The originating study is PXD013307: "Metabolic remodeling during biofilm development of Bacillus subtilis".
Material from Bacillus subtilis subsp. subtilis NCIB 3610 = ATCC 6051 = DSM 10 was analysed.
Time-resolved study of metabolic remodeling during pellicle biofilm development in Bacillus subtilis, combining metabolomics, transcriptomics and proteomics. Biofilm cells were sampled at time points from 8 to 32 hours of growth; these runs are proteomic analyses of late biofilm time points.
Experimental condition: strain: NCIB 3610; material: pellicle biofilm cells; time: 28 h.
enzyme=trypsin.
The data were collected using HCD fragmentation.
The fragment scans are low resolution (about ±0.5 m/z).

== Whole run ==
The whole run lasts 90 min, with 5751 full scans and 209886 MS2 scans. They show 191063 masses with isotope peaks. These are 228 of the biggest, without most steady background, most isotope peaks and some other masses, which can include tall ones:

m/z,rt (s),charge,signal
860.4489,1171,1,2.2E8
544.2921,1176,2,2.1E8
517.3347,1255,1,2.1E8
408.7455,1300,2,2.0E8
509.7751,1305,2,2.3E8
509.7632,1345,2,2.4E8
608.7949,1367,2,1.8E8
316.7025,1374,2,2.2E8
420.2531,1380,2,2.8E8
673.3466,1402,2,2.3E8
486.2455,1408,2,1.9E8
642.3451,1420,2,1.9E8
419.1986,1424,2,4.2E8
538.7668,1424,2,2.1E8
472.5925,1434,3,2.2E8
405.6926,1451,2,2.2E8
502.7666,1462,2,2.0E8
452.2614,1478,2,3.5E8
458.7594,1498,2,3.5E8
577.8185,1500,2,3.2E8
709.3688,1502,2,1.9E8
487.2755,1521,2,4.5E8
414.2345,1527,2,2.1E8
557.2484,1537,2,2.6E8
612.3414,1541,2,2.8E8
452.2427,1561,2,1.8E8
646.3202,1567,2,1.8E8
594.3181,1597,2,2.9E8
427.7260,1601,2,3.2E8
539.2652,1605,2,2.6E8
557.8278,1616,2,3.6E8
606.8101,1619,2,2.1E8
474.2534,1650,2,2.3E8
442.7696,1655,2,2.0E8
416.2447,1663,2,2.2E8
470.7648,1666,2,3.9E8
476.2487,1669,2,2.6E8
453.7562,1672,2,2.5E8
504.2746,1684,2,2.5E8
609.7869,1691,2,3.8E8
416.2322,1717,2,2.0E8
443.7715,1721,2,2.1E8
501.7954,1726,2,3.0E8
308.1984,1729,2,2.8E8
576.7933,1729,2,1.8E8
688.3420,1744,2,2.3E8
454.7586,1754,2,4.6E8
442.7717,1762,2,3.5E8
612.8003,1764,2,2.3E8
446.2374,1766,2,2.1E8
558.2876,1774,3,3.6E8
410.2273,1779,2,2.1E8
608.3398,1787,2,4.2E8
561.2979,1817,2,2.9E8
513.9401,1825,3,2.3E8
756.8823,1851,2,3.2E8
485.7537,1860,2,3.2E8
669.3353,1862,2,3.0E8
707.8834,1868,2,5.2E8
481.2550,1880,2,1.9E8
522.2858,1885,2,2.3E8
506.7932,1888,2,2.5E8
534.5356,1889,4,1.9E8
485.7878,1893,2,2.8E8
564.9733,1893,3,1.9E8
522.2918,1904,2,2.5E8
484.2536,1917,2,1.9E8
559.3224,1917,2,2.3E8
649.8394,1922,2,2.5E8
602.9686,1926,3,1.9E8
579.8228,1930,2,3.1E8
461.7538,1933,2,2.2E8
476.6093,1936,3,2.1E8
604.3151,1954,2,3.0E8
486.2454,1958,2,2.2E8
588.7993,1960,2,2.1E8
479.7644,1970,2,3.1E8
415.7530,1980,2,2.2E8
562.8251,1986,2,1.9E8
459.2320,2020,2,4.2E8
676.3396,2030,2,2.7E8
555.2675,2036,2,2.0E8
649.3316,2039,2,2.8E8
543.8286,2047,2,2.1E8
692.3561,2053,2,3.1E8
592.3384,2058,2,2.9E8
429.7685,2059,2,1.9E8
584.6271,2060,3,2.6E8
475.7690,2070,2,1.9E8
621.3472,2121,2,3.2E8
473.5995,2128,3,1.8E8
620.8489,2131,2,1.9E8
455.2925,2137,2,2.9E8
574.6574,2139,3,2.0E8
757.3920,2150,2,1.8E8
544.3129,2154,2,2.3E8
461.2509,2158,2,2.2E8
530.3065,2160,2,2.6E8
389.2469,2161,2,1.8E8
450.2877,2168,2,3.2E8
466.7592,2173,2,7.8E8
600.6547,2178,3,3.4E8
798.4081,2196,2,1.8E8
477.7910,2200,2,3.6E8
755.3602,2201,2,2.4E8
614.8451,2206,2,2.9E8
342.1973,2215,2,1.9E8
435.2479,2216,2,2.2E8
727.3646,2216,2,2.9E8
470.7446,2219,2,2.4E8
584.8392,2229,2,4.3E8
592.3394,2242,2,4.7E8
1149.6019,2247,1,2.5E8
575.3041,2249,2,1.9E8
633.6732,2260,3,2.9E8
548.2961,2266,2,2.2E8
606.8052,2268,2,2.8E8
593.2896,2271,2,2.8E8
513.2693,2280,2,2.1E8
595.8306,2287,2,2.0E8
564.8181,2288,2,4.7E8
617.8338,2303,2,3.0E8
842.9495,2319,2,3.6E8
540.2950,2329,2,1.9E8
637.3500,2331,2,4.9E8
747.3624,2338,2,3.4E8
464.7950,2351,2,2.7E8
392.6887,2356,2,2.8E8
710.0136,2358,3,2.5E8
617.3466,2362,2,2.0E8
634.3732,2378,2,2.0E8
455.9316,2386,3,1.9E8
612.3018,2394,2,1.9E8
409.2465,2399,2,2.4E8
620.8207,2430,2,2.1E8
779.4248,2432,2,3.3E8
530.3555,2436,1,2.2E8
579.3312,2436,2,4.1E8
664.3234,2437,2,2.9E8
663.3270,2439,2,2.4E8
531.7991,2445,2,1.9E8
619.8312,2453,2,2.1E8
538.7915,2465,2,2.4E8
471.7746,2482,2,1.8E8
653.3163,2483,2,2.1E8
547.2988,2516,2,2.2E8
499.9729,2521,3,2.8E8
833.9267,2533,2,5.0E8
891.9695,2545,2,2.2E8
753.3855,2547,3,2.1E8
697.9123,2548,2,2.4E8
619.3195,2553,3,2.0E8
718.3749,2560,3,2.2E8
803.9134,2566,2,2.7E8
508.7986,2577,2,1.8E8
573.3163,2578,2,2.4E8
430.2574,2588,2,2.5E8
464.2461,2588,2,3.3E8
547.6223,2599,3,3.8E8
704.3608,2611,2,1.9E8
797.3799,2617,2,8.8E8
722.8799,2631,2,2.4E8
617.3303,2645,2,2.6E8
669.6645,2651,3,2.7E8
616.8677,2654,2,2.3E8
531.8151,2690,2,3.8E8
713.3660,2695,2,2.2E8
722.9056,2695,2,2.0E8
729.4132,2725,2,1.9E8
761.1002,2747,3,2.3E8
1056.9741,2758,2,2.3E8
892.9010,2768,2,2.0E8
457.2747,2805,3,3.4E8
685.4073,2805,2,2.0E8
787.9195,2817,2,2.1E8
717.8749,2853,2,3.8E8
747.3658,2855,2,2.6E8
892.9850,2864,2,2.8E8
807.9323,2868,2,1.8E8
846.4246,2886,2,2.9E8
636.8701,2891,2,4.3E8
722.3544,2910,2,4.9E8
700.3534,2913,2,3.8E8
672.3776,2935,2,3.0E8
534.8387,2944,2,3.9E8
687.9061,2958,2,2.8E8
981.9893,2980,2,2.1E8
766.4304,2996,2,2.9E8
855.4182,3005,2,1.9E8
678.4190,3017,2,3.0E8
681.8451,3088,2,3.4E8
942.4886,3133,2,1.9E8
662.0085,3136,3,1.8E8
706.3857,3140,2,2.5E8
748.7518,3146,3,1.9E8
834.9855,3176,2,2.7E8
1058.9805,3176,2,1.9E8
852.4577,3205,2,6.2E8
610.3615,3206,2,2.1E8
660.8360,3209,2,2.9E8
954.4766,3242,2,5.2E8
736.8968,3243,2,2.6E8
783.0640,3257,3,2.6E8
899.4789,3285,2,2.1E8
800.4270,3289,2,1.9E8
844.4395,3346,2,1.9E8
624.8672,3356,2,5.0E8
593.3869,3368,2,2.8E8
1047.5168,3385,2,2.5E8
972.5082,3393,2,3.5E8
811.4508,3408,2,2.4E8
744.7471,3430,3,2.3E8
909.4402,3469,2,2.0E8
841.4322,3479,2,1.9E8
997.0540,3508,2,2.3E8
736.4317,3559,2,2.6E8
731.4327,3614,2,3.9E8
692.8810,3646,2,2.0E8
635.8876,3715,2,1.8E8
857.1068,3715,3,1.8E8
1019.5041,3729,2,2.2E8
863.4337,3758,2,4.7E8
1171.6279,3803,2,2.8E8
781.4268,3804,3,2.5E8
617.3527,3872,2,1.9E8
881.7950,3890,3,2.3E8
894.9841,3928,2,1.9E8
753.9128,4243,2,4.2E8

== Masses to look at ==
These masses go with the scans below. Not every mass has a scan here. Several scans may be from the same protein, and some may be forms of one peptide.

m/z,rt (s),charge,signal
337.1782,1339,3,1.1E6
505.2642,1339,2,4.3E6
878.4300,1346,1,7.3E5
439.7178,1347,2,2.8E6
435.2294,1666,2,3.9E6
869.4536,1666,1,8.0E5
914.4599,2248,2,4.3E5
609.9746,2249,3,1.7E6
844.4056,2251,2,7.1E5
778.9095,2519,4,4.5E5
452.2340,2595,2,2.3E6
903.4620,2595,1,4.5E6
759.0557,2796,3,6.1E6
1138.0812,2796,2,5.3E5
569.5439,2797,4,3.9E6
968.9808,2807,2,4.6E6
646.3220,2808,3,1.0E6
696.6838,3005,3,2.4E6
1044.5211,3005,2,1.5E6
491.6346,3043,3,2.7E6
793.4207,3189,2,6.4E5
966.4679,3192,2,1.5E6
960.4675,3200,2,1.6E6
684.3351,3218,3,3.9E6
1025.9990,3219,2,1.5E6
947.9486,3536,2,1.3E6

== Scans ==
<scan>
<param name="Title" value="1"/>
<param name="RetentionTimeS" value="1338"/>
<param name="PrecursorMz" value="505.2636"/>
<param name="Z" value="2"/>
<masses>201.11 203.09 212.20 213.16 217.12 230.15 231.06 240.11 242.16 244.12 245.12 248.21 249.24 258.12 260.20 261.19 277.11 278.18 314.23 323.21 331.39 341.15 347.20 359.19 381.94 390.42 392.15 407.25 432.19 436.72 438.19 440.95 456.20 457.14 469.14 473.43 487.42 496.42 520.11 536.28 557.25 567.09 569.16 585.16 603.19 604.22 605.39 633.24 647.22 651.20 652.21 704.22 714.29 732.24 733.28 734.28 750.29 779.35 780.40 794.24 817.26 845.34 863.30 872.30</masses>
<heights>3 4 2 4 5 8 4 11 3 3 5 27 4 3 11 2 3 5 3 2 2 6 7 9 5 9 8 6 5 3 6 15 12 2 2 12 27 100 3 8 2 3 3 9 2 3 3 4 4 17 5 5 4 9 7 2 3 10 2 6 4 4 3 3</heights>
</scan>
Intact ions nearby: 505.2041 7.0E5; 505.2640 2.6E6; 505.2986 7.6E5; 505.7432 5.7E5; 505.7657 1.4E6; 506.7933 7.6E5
Peak identities: 260.20 y2 +LK, 407.25 y3 +F, 536.28 y4 +E, 651.20 y5 +D, 779.35 y6 +K, 390.42 y6^2+, 440.95 y7^2+ +T, 359.19 b3 +ETK, 603.19 b5 +DE, 750.29 b6 +F, 863.30 b7 +L, 242.16 y2-H2O, 213.16 b2-H2O, 341.15 b3-H2O, 456.20 b4-H2O, 585.16 b5-H2O, 732.24 b6-H2O, 845.34 b7-H2O, 203.09 a2, 496.42 precursor-H2O^2+, 652.21 y5 M+1, 780.40 y6 M+1
Best candidate: ETKDEFLK
Certainty: secure, 99%
Close rivals: none
Protein: Regulatory protein RapK (rapK, O34930)

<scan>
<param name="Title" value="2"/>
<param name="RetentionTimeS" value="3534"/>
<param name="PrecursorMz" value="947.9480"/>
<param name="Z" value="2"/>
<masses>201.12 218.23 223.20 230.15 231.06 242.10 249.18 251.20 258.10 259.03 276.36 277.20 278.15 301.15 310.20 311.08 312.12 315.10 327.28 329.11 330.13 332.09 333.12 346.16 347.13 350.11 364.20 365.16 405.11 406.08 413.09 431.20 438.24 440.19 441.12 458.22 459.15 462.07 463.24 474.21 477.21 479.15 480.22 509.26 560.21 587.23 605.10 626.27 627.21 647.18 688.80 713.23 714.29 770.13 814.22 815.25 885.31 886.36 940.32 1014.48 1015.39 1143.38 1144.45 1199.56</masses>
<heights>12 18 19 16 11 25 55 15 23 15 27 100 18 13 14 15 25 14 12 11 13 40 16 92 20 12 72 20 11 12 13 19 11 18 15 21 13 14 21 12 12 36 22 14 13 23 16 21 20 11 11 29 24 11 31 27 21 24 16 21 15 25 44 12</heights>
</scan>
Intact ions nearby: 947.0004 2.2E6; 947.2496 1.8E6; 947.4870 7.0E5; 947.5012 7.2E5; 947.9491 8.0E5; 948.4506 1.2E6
Peak identities: 332.09 y3 +NAK, 479.15 y4 +F, 626.27 y5 +F, 713.23 y6 +S, 814.22 y7 +T, 885.31 y8 +A, 1014.48 y9 +E, 1143.38 y10 +E, 277.20 b2 +FE, 364.20 b3 +S, 477.21 b4 +I, 605.10 b6 +GA, 315.10 y3-NH3, 346.16 b3-H2O, 587.23 b6-H2O, 249.18 a2, 365.16 b3 M+1, 1015.39 y9 M+1
Best candidate: FESIGAFEEATSFFNAK
Certainty: secure, 99%
Close rivals: none
Protein: Regulatory protein RapK (rapK, O34930)

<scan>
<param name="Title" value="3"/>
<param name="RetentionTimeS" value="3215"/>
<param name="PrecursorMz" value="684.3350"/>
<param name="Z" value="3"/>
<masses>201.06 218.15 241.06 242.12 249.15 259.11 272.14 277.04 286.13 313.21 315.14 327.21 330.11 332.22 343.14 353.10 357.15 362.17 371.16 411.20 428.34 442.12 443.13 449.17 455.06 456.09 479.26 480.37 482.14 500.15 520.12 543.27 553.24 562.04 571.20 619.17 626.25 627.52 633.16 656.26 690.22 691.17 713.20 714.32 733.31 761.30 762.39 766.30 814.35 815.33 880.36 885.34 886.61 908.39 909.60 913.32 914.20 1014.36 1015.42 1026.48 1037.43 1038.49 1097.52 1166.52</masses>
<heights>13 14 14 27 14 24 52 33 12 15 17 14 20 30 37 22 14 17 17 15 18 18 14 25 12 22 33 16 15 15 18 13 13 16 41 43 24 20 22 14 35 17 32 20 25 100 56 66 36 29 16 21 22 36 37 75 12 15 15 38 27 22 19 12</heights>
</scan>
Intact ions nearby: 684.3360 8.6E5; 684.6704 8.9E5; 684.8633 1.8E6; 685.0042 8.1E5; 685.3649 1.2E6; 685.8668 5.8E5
Relative to scan 2, this peptide measures about 156.10 Da heavier. Recurring here: scan 2's y3, y4, y5, y7, y8 and y9. Shifted by that mass: scan 2's b3 to 520.12 (b4 here), b4 to 633.16 (b5 here), b6 to 761.30 (b7 here).
Peak identities: 218.15 y2 +AK, 332.22 y3 +N, 479.26 y4 +F, 626.25 y5 +F, 357.15 y6^2+ +S, 814.35 y7 +T, 885.34 y8 +A, 1014.36 y9 +E, 766.30 y14^2+, 520.12 b4, 633.16 b5 +I, 690.22 b6 +G, 761.30 b7 +A, 908.39 b8 +F, 1037.43 b9 +E, 1166.52 b10 +E, 619.17 b11^2+ +A, 201.06 y2-NH3, 315.14 y3-NH3, 286.13 b2-H2O, 733.31 a7, 880.36 a8, 713.20 y6 or b13^2+, 691.17 b6 M+1, 762.39 b7 M+1, 1038.49 b9 M+1
Best candidate: RFESIGAFEEATSFFNAK
Certainty: secure, 99%
Close rivals: none
Protein: Regulatory protein RapK (rapK, O34930)

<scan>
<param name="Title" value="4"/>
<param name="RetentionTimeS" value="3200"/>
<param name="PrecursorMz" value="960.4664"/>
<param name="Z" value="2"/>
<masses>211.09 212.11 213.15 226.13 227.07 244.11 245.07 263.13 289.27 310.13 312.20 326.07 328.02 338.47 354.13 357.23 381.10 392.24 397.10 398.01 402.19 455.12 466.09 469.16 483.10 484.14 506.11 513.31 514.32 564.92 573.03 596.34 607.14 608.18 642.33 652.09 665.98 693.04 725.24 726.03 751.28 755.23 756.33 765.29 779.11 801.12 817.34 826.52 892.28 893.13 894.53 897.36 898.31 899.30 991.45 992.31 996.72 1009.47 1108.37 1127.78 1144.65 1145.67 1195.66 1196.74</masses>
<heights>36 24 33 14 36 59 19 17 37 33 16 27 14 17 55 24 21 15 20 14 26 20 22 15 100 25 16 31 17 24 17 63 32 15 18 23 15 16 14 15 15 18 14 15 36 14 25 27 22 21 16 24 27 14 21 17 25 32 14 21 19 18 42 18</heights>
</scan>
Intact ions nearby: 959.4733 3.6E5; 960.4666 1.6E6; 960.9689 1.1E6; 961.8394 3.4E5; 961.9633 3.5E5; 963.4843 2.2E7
Peak identities: 289.27 y3 +AAK, 402.19 y4 +I, 765.29 y7 +LSY, 894.53 y8 +E, 1009.47 y9 +D, 1108.37 y10 +V, 1195.66 y11 +S, 354.13 b3 +[Gln->pyro-Glu]-QQN, 483.10 b4 +E, 596.34 b5 +L, 725.24 b6 +E, 991.45 y9-H2O, 466.09 b4-NH3, 326.07 a3, 455.12 a4, 484.14 b4 M+1, 1196.74 y11 M+1
Best candidate: [Gln->pyro-Glu]-QQNELESVDELSYIAAK
Certainty: secure, 99%
Close rivals: none
Protein: Regulatory protein RapK (rapK, O34930)

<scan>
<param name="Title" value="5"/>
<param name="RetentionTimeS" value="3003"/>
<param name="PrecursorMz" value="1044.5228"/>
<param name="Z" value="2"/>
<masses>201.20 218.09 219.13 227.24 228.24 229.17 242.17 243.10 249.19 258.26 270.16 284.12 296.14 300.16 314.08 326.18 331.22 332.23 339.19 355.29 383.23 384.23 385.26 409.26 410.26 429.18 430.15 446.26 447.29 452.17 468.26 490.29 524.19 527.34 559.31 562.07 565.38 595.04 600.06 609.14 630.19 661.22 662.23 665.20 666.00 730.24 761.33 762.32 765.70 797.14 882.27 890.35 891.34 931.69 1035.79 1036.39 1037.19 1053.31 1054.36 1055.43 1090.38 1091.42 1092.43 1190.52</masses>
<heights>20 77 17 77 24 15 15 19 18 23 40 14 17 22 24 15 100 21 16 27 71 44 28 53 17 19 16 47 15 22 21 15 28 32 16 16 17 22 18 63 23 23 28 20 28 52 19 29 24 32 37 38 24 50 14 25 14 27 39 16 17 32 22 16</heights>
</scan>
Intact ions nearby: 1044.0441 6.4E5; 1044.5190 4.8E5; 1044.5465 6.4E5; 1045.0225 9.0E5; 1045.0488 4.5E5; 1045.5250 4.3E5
Peak identities: 218.09 y2 +AK, 331.22 y3 +I, 446.26 y4 +D, 559.31 y5 +I, 762.32 b6, 890.35 b7 +Q, 1053.31 b8 +Y, 527.34 b8^2+, 429.18 y4-NH3, 1036.39 b8-NH3, 447.29 y4 M+1, 891.34 b7 M+1, 1037.19 b8-NH3 M+1
Best candidate: RFEEAEQYYLEAIDIAK
Certainty: secure, 99%
Close rivals: none
Protein: Regulatory protein RapK (rapK, O34930)

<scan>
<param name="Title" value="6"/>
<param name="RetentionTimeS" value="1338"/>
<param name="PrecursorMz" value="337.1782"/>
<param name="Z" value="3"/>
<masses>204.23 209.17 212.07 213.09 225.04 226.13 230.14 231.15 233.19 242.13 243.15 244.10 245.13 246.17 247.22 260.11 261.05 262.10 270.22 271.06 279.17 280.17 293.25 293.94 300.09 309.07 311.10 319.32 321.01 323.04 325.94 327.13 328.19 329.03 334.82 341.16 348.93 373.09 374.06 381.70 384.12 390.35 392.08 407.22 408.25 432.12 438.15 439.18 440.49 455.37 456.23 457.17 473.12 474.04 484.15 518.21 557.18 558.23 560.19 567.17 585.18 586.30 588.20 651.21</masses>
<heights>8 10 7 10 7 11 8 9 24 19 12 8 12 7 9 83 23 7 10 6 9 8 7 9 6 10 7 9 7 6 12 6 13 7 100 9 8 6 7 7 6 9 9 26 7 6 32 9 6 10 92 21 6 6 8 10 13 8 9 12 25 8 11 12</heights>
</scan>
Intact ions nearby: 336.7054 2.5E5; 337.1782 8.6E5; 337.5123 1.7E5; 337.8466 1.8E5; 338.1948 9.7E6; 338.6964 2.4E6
Same neutral mass as scan 1, in a different charge state and at about the same time. The peaks in common include that scan's y2, y3, y5 and y6^2+.
Peak identities: 260.11 y2 +LK, 407.22 y3 +F, 651.21 y5 +DE, 390.35 y6^2+ +K, 231.15 b2 +ET, 474.04 b4 +KD, 242.13 y2-H2O, 341.16 b3-H2O, 456.23 b4-H2O, 408.25 y3 M+1, 457.17 b4-H2O M+1
Best candidate: ETKDEFLK
Certainty: secure, 99%
Close rivals: none
Protein: Regulatory protein RapK (rapK, O34930)

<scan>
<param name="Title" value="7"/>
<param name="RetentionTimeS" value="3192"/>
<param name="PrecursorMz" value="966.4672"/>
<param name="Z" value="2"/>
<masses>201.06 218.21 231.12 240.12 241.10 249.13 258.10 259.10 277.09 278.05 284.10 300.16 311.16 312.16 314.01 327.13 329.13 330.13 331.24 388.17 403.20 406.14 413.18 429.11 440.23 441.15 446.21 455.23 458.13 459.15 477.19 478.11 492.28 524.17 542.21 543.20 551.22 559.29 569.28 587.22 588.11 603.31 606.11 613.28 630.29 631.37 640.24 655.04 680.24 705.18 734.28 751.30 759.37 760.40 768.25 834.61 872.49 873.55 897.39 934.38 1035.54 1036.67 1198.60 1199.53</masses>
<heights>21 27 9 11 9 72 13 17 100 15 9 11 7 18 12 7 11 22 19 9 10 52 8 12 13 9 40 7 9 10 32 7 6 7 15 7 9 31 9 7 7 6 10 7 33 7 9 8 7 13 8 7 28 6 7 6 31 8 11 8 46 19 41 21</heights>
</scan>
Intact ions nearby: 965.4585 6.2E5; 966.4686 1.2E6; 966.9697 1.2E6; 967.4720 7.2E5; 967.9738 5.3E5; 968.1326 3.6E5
Against scan 5, this peptide measures about 156.11 Da lighter. Shared peaks include that scan's y2, y3, y4 and y5. Shifted by that mass: scan 5's b6 to 606.11 (b5 here), b7 to 734.28 (b6 here), b8 to 897.39 (b7 here).
Peak identities: 218.21 y2 +AK, 331.24 y3 +I, 446.21 y4 +D, 559.29 y5 +I, 630.29 y6 +A, 759.37 y7 +E, 872.49 y8 +L, 1035.54 y9 +Y, 1198.60 y10 +Y, 277.09 b2 +FE, 406.14 b3 +E, 477.19 b4 +A, 606.11 b5 +E, 734.28 b6 +Q, 897.39 b7 +Y, 201.06 y2-NH3, 429.11 y4-NH3, 542.21 y5-NH3, 613.28 y6-NH3, 259.10 b2-H2O, 388.17 b3-H2O, 459.15 b4-H2O, 249.13 a2, 478.11 b4 M+1, 543.20 y5-NH3 M+1, 631.37 y6 M+1, 760.40 y7 M+1, 873.55 y8 M+1, 1036.67 y9 M+1, 1199.53 y10 M+1
Best candidate: FEEAEQYYLEAIDIAK
Certainty: secure, 99%
Close rivals: none
Protein: Regulatory protein RapK (rapK, O34930)

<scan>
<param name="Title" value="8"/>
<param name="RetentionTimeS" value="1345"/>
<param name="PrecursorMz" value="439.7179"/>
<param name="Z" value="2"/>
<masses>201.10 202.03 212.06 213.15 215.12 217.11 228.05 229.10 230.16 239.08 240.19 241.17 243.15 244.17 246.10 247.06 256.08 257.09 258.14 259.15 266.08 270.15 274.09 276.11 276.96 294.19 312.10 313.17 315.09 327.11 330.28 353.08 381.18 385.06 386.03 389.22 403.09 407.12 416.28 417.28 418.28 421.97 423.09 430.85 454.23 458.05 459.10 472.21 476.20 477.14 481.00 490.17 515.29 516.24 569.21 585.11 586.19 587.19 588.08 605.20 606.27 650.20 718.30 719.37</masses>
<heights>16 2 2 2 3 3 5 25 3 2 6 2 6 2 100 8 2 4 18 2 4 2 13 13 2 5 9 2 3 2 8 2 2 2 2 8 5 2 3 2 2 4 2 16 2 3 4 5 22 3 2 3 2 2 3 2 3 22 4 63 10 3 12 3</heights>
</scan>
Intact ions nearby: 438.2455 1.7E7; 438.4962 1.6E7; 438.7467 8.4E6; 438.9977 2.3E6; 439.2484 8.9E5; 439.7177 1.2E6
Peak identities: 276.11 y2 +EK, 389.22 y3 +L, 476.20 y4 +S, 605.20 y5 +E, 718.30 y6 +I, 274.09 b2 +C[Carbamidomethyl]I, 403.09 b3 +E, 490.17 b4 +S, 258.14 y2-H2O, 587.19 y5-H2O, 256.08 b2-H2O, 385.06 b3-H2O, 472.21 b4-H2O, 246.10 a2, 430.85 precursor-H2O^2+, 477.14 y4 M+1, 588.08 y5-H2O M+1, 606.27 y5 M+1, 719.37 y6 M+1
Best candidate: C[Carbamidomethyl]IESLEK
Certainty: secure, 99%
Close rivals: none
Protein: Regulatory protein RapK (rapK, O34930)

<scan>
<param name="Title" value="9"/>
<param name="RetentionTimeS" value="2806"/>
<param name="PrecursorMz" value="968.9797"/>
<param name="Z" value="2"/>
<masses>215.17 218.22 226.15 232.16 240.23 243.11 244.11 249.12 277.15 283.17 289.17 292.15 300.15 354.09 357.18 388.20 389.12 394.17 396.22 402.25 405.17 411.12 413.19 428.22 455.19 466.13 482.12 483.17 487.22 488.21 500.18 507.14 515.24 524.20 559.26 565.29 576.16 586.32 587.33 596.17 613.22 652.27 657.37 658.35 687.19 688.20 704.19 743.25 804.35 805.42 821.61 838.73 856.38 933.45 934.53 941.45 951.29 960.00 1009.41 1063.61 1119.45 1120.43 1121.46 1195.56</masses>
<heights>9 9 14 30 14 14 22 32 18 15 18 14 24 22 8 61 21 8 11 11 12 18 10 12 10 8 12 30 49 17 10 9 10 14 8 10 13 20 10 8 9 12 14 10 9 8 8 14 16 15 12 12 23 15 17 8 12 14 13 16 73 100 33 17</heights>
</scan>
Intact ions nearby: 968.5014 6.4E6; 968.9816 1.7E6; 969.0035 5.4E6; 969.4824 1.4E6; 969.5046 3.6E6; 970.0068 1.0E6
Relative to scan 4, the neutral mass is about 17.03 Da heavier. Recurring here: that scan's y3, y4, y9 and y11. Moved by the same mass: that scan's b4 to 500.18, b5 to 613.22.
Peak identities: 218.22 y2 +AK, 289.17 y3 +A, 402.25 y4 +I, 565.29 y5 +Y, 652.27 y6 +S, 1009.41 y9 +DEL, 1195.56 y11 +SV, 500.18 b4, 613.22 b5 +L, 240.23 b2-NH3, 354.09 b3-NH3, 482.12 b4-H2O, 483.17 b4-NH3, 596.17 b5-NH3, 960.00 precursor-H2O^2+
Best candidate: QQNELESVDELSYIAAK
Certainty: probable, 90%
Close rivals: none
Protein: Regulatory protein RapK (rapK, O34930)

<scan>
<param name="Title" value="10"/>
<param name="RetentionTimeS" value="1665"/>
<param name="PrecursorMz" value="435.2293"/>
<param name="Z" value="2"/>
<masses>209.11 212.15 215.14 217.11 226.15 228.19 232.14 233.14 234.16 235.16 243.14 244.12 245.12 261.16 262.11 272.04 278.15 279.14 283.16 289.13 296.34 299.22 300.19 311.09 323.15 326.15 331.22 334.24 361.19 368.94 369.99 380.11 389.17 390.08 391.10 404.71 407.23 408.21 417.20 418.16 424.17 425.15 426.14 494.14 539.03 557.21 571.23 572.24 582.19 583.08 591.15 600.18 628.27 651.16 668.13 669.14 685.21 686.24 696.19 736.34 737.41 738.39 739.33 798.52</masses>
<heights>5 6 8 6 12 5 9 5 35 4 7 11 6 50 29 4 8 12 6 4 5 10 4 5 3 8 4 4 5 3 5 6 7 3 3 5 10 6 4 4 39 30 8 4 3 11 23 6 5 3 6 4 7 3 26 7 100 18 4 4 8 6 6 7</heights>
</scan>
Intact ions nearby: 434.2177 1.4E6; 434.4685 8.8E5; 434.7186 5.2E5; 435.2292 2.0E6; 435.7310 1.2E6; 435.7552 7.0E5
Peak identities: 261.16 y2 +NK, 424.17 y3 +Y, 571.23 y4 +F, 685.21 y5 +N, 798.52 y6 +I, 299.22 b3 +AIN, 243.14 y2-H2O, 244.12 y2-NH3, 407.23 y3-NH3, 572.24 y4 M+1, 686.24 y5 M+1
Best candidate: AINFYNK
Certainty: secure, 99%
Close rivals: none
Protein: Regulatory protein RapK (rapK, O34930)

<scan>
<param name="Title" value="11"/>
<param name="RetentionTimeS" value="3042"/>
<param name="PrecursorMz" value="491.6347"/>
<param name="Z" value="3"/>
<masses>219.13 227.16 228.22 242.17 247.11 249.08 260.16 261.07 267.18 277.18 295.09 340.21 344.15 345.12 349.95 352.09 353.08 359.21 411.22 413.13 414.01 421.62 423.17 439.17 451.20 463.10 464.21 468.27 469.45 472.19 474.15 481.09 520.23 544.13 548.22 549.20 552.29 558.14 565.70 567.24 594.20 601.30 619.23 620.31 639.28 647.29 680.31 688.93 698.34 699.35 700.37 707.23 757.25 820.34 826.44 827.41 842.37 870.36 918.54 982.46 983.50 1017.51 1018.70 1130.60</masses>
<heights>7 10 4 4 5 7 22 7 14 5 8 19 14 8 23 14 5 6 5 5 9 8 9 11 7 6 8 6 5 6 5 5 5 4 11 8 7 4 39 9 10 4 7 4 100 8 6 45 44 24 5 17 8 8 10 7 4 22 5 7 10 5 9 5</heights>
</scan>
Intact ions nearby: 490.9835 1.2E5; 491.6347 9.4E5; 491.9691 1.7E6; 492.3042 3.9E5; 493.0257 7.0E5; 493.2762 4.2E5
Peak identities: nothing assigned
Best candidate: not identified

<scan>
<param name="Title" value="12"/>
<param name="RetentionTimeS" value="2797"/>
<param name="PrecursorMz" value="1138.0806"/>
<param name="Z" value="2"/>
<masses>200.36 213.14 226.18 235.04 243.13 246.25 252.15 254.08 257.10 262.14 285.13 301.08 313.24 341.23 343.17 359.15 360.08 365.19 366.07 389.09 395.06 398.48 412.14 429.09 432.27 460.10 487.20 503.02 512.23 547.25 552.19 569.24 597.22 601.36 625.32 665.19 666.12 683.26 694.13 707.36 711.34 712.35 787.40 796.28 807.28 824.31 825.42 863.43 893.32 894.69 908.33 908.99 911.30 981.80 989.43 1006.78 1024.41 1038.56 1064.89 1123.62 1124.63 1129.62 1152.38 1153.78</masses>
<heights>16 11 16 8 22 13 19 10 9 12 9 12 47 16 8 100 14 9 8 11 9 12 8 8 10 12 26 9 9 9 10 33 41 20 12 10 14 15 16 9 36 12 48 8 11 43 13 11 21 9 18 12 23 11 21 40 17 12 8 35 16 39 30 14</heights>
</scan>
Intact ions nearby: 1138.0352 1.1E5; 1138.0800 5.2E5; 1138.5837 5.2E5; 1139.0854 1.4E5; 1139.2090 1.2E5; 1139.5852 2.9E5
Peak identities: 262.14 y2 +DK, 359.15 y3 +P, 487.20 y4 +K, 601.36 y5 +N, 787.40 y6 +W, 989.43 y8 +SD, 1152.38 y9 +Y, 1038.56 y17^2+, 313.24 b3 +AQL, 460.10 b4 +F, 597.22 b5 +H, 711.34 b6 +N, 824.31 b7 +L, 911.30 b8 +S, 1024.41 b9 +I, 1123.62 b10 +V, 341.23 y3-H2O, 807.28 b7-NH3, 893.32 b8-H2O, 285.13 a3, 432.27 a4, 569.24 a5, 796.28 a7, 683.26 a6 or y11^2+, 360.08 y3 M+1, 712.35 b6 M+1, 825.42 b7 M+1, 1124.63 b10 M+1
Best candidate: AQLFHNLSIVYSDWNKPDK
Certainty: secure, 99%
Close rivals: none
Protein: Regulatory protein RapK (rapK, O34930)

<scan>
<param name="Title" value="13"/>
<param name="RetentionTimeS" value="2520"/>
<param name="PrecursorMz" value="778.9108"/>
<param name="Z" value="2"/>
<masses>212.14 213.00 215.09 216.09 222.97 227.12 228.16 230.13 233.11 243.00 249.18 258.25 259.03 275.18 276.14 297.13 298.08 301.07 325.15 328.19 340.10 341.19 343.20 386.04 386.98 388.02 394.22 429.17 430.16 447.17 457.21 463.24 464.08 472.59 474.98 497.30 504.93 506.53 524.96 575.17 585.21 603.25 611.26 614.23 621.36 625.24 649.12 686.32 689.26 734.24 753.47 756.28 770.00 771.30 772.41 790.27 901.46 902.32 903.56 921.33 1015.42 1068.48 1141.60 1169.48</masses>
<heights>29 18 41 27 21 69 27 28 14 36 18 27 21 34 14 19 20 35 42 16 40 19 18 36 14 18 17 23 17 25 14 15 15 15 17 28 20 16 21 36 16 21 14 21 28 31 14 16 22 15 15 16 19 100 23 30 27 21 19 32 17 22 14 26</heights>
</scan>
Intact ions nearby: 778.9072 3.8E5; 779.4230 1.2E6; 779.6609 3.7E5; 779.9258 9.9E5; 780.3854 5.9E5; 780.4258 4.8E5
Peak identities: nothing assigned
Best candidate: no peptide assigned

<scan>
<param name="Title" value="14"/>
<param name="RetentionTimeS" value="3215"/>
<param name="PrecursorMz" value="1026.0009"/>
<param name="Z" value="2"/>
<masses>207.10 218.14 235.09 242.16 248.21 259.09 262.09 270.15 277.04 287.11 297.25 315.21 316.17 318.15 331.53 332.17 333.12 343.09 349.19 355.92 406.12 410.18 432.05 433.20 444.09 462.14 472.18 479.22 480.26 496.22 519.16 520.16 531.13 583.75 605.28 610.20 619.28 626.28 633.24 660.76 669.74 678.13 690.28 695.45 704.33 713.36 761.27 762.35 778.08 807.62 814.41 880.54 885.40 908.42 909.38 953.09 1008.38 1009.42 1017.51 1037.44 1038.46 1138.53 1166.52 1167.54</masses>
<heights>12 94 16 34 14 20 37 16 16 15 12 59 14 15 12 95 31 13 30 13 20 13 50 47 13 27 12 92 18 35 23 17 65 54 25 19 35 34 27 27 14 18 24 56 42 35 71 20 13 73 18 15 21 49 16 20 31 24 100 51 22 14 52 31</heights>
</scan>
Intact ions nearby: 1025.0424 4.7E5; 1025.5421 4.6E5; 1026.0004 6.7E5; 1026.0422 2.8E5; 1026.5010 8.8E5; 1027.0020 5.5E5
The same neutral mass as scan 3, in a different charge state and at about the same time. The peaks in common include that scan's b10, b11^2+, y2, y3, y4, y5, y7 and y8.
Peak identities: 218.14 y2 +AK, 332.17 y3 +N, 479.22 y4 +F, 626.28 y5 +F, 713.36 y6 +S, 814.41 y7 +T, 885.40 y8 +A, 633.24 b5, 690.28 b6 +G, 761.27 b7 +A, 908.42 b8 +F, 1037.44 b9 +E, 1166.52 b10 +E, 583.75 b10^2+, 619.28 b11^2+ +A, 953.09 b17^2+, 462.14 y4-NH3, 287.11 b2-NH3, 605.28 a5, 1138.53 a10, 480.26 y4 M+1, 762.35 b7 M+1, 909.38 b8 M+1, 1038.46 b9 M+1, 1167.54 b10 M+1
Best candidate: RFESIGAFEEATSFFNAK
Certainty: secure, 99%
Close rivals: none
Protein: Regulatory protein RapK (rapK, O34930)

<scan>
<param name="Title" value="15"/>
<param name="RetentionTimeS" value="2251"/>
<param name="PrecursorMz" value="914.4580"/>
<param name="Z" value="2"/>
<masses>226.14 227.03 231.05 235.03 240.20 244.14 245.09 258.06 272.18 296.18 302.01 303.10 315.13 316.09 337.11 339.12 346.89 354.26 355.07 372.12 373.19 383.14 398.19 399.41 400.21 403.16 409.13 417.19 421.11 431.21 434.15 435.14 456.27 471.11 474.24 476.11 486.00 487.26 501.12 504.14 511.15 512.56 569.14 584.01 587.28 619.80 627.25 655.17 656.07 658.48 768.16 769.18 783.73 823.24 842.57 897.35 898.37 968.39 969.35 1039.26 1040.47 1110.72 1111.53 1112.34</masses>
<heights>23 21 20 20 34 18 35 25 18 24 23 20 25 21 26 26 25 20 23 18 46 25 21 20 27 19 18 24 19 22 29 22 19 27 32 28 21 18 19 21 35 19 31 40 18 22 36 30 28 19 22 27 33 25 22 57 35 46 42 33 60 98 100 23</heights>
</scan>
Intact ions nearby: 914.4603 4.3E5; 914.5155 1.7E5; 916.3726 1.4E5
Peak identities: 434.15 y3 +MKR, 897.35 y7, 968.39 y8 +A, 1039.26 y9 +A, 1110.72 y10 +A, 373.19 b4, 474.24 b5 +T, 417.19 y3-NH3, 355.07 b4-H2O, 456.27 b5-H2O, 587.28 b6-H2O, 258.06 a3, 898.37 y7 M+1
Best candidate: LATSTMIAAANYADMKR
Certainty: secure, 99%
Close rivals: none
Protein: Regulatory protein RapK (rapK, O34930)

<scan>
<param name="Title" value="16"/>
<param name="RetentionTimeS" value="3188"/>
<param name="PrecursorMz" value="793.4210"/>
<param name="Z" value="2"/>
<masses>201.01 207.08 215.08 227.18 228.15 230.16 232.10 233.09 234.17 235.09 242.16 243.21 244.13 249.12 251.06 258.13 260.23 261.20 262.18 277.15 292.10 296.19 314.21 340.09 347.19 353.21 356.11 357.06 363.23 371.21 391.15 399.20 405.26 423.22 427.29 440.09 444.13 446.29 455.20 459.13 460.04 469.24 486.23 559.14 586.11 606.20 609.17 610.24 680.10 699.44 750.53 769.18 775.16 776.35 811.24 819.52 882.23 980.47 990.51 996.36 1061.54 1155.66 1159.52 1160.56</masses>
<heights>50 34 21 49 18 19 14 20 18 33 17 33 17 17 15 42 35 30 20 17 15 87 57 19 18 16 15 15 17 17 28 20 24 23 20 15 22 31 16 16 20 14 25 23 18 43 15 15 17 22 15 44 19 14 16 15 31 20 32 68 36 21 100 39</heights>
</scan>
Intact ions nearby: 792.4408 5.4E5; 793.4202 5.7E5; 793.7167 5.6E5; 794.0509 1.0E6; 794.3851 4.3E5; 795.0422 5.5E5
Peak identities: 260.23 y2 +LK, 446.29 y4 +GE, 606.20 y5 +C[Carbamidomethyl], 769.18 y6 +Y, 882.23 y7 +L, 996.36 y8 +N, 1159.52 y9 +Y, 201.01 b2 +IS, 314.21 b3 +I, 427.29 b4 +L, 980.47 b8, 242.16 y2-H2O, 371.21 y3-H2O, 296.19 b3-H2O, 399.20 a4, 1160.56 y9 M+1
Best candidate: ISILYNLYC[Carbamidomethyl]GELK
Certainty: secure, 99%
Close rivals: none
Protein: Regulatory protein RapK (rapK, O34930)

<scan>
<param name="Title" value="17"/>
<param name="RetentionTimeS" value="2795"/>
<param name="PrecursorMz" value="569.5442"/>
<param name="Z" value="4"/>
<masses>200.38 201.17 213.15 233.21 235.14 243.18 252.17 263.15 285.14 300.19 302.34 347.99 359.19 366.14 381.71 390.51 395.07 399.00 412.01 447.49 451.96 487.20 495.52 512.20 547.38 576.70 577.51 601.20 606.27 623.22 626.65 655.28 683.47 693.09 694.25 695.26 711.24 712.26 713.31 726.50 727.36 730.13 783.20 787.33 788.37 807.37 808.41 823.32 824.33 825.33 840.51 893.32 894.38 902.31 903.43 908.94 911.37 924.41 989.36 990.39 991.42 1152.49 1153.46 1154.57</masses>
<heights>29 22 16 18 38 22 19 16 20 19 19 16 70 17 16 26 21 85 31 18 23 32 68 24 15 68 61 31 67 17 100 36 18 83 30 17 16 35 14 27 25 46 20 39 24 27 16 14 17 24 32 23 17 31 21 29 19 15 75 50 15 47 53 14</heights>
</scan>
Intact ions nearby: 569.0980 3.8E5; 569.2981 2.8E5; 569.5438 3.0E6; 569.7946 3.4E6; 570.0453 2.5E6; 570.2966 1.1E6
Same neutral mass as scan 12, in a different charge state and at about the same time. The peaks in common include scan 12's b7, b8, y3, y4, y5, y6, y8 and y9.
Peak identities: 359.19 y3 +PDK, 487.20 y4 +K, 601.20 y5 +N, 787.33 y6 +W, 902.31 y7 +D, 989.36 y8 +S, 1152.49 y9 +Y, 576.70 y9^2+, 626.65 y10^2+ +V, 726.50 y12^2+ +SI, 783.20 y13^2+ +L, 908.94 y15^2+ +HN, 606.27 y15^3+, 655.28 y16^3+ +F, 711.24 b6, 824.33 b7 +L, 911.37 b8 +S, 807.37 b7-NH3, 893.32 b8-H2O, 285.14 a3, 788.37 y6 M+1, 808.41 b7-NH3 M+1, 903.43 y7 M+1, 990.39 y8 M+1
Best candidate: AQLFHNLSIVYSDWNKPDK
Certainty: secure, 99%
Close rivals: none
Protein: Regulatory protein RapK (rapK, O34930)

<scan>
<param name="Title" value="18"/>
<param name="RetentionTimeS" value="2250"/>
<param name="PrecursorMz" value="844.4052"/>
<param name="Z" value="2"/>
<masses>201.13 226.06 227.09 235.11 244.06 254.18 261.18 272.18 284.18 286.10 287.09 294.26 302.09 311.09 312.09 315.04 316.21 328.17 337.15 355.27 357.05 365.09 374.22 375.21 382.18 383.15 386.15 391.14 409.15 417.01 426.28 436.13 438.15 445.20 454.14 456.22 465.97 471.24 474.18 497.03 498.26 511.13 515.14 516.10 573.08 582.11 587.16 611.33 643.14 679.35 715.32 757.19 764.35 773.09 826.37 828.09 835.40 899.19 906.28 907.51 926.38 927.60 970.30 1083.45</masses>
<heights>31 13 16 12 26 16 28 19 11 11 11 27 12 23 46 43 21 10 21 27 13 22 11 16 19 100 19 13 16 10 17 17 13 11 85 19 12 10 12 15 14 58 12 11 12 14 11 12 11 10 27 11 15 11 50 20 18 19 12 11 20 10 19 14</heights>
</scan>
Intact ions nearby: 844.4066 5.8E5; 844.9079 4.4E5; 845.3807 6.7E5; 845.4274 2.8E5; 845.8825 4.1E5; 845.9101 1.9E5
Compared with scan 15, the neutral mass is about 140.11 Da lighter. Recurring here: scan 15's b5. Moved by the same mass: that scan's y7 to 757.19 (y6 here), y8 to 828.09 (y7 here), y9 to 899.19 (y8 here), y10 to 970.30 (y9 here).
Peak identities: 409.15 y3 +DM[Oxidation]K, 643.14 y5 +YA, 757.19 y6 +N, 828.09 y7 +A, 899.19 y8 +A, 970.30 y9 +A, 1083.45 y10 +I, 286.10 b3 +LAT, 474.18 b5 +ST, 456.22 b5-H2O, 587.16 b6-H2O, 835.40 precursor-H2O^2+
Best candidate: LATSTMIAAANYADM[Oxidation]K
Certainty: probable, 90%
Close rivals: none
Protein: Regulatory protein RapK (rapK, O34930)

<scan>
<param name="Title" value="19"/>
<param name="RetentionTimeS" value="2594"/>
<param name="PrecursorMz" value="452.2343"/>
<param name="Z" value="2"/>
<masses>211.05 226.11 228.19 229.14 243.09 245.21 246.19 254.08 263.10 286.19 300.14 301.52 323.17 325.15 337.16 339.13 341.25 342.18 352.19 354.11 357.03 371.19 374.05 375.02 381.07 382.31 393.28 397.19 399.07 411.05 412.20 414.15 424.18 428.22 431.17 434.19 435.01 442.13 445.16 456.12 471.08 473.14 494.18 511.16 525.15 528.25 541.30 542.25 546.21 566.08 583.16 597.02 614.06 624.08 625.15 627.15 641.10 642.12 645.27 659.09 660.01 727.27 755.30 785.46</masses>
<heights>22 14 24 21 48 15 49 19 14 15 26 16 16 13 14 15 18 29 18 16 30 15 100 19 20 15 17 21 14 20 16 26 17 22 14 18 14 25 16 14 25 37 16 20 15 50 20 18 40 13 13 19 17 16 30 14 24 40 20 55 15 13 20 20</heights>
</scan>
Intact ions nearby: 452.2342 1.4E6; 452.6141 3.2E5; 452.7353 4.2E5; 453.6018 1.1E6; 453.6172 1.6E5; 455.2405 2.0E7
Peak identities: 245.21 y2 +IL, 431.17 y4 +EG, 246.19 b2 +MN, 374.05 b3 +Q, 473.14 b4 +V, 659.09 b6 +EG, 357.03 b3-NH3, 456.12 b4-NH3, 755.30 b7-NH3 or y7-NH3, 375.02 b3 M+1, 660.01 b6 M+1
Best candidate: MNQVEGIL
Certainty: probable, 85%
Close rivals: other [outside chance, 15%]
Protein: Regulatory protein RapK (rapK, O34930)

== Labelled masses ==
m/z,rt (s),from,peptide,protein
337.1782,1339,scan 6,ETKDEFLK,rapK
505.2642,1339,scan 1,ETKDEFLK,rapK
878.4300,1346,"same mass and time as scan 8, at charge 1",C[Carbamidomethyl]IESLEK,rapK
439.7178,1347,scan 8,C[Carbamidomethyl]IESLEK,rapK
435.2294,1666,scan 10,AINFYNK,rapK
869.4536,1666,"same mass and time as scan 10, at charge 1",AINFYNK,rapK
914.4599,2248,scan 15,LATSTMIAAANYADMKR,rapK
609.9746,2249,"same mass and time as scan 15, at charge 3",LATSTMIAAANYADMKR,rapK
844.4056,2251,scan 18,LATSTMIAAANYADM[Oxidation]K,rapK
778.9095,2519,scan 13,unknown,-
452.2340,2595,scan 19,MNQVEGIL,rapK
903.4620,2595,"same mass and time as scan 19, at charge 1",MNQVEGIL,rapK
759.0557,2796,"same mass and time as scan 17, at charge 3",AQLFHNLSIVYSDWNKPDK,rapK
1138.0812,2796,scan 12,AQLFHNLSIVYSDWNKPDK,rapK
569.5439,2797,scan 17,AQLFHNLSIVYSDWNKPDK,rapK
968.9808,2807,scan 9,QQNELESVDELSYIAAK,rapK
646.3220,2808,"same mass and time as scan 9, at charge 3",QQNELESVDELSYIAAK,rapK
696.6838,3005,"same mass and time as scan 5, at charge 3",RFEEAEQYYLEAIDIAK,rapK
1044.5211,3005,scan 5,RFEEAEQYYLEAIDIAK,rapK
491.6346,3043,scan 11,unknown,-
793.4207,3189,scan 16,ISILYNLYC[Carbamidomethyl]GELK,rapK
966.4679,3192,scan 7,FEEAEQYYLEAIDIAK,rapK
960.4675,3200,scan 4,[Gln->pyro-Glu]-QQNELESVDELSYIAAK,rapK
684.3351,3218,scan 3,RFESIGAFEEATSFFNAK,rapK
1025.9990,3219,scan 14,RFESIGAFEEATSFFNAK,rapK
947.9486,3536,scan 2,FESIGAFEEATSFFNAK,rapK

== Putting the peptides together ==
- Scans 1, 2, 3, 4, 5, 6, 7, 8, 9, 10, 12, 14, 15, 16, 17, 18 and 19: 13 peptides of Regulatory protein RapK (rapK, O34930). These scans cover residues 174-240, 273-279, 296-308, 323-357 and 364-371 of its 371 residues.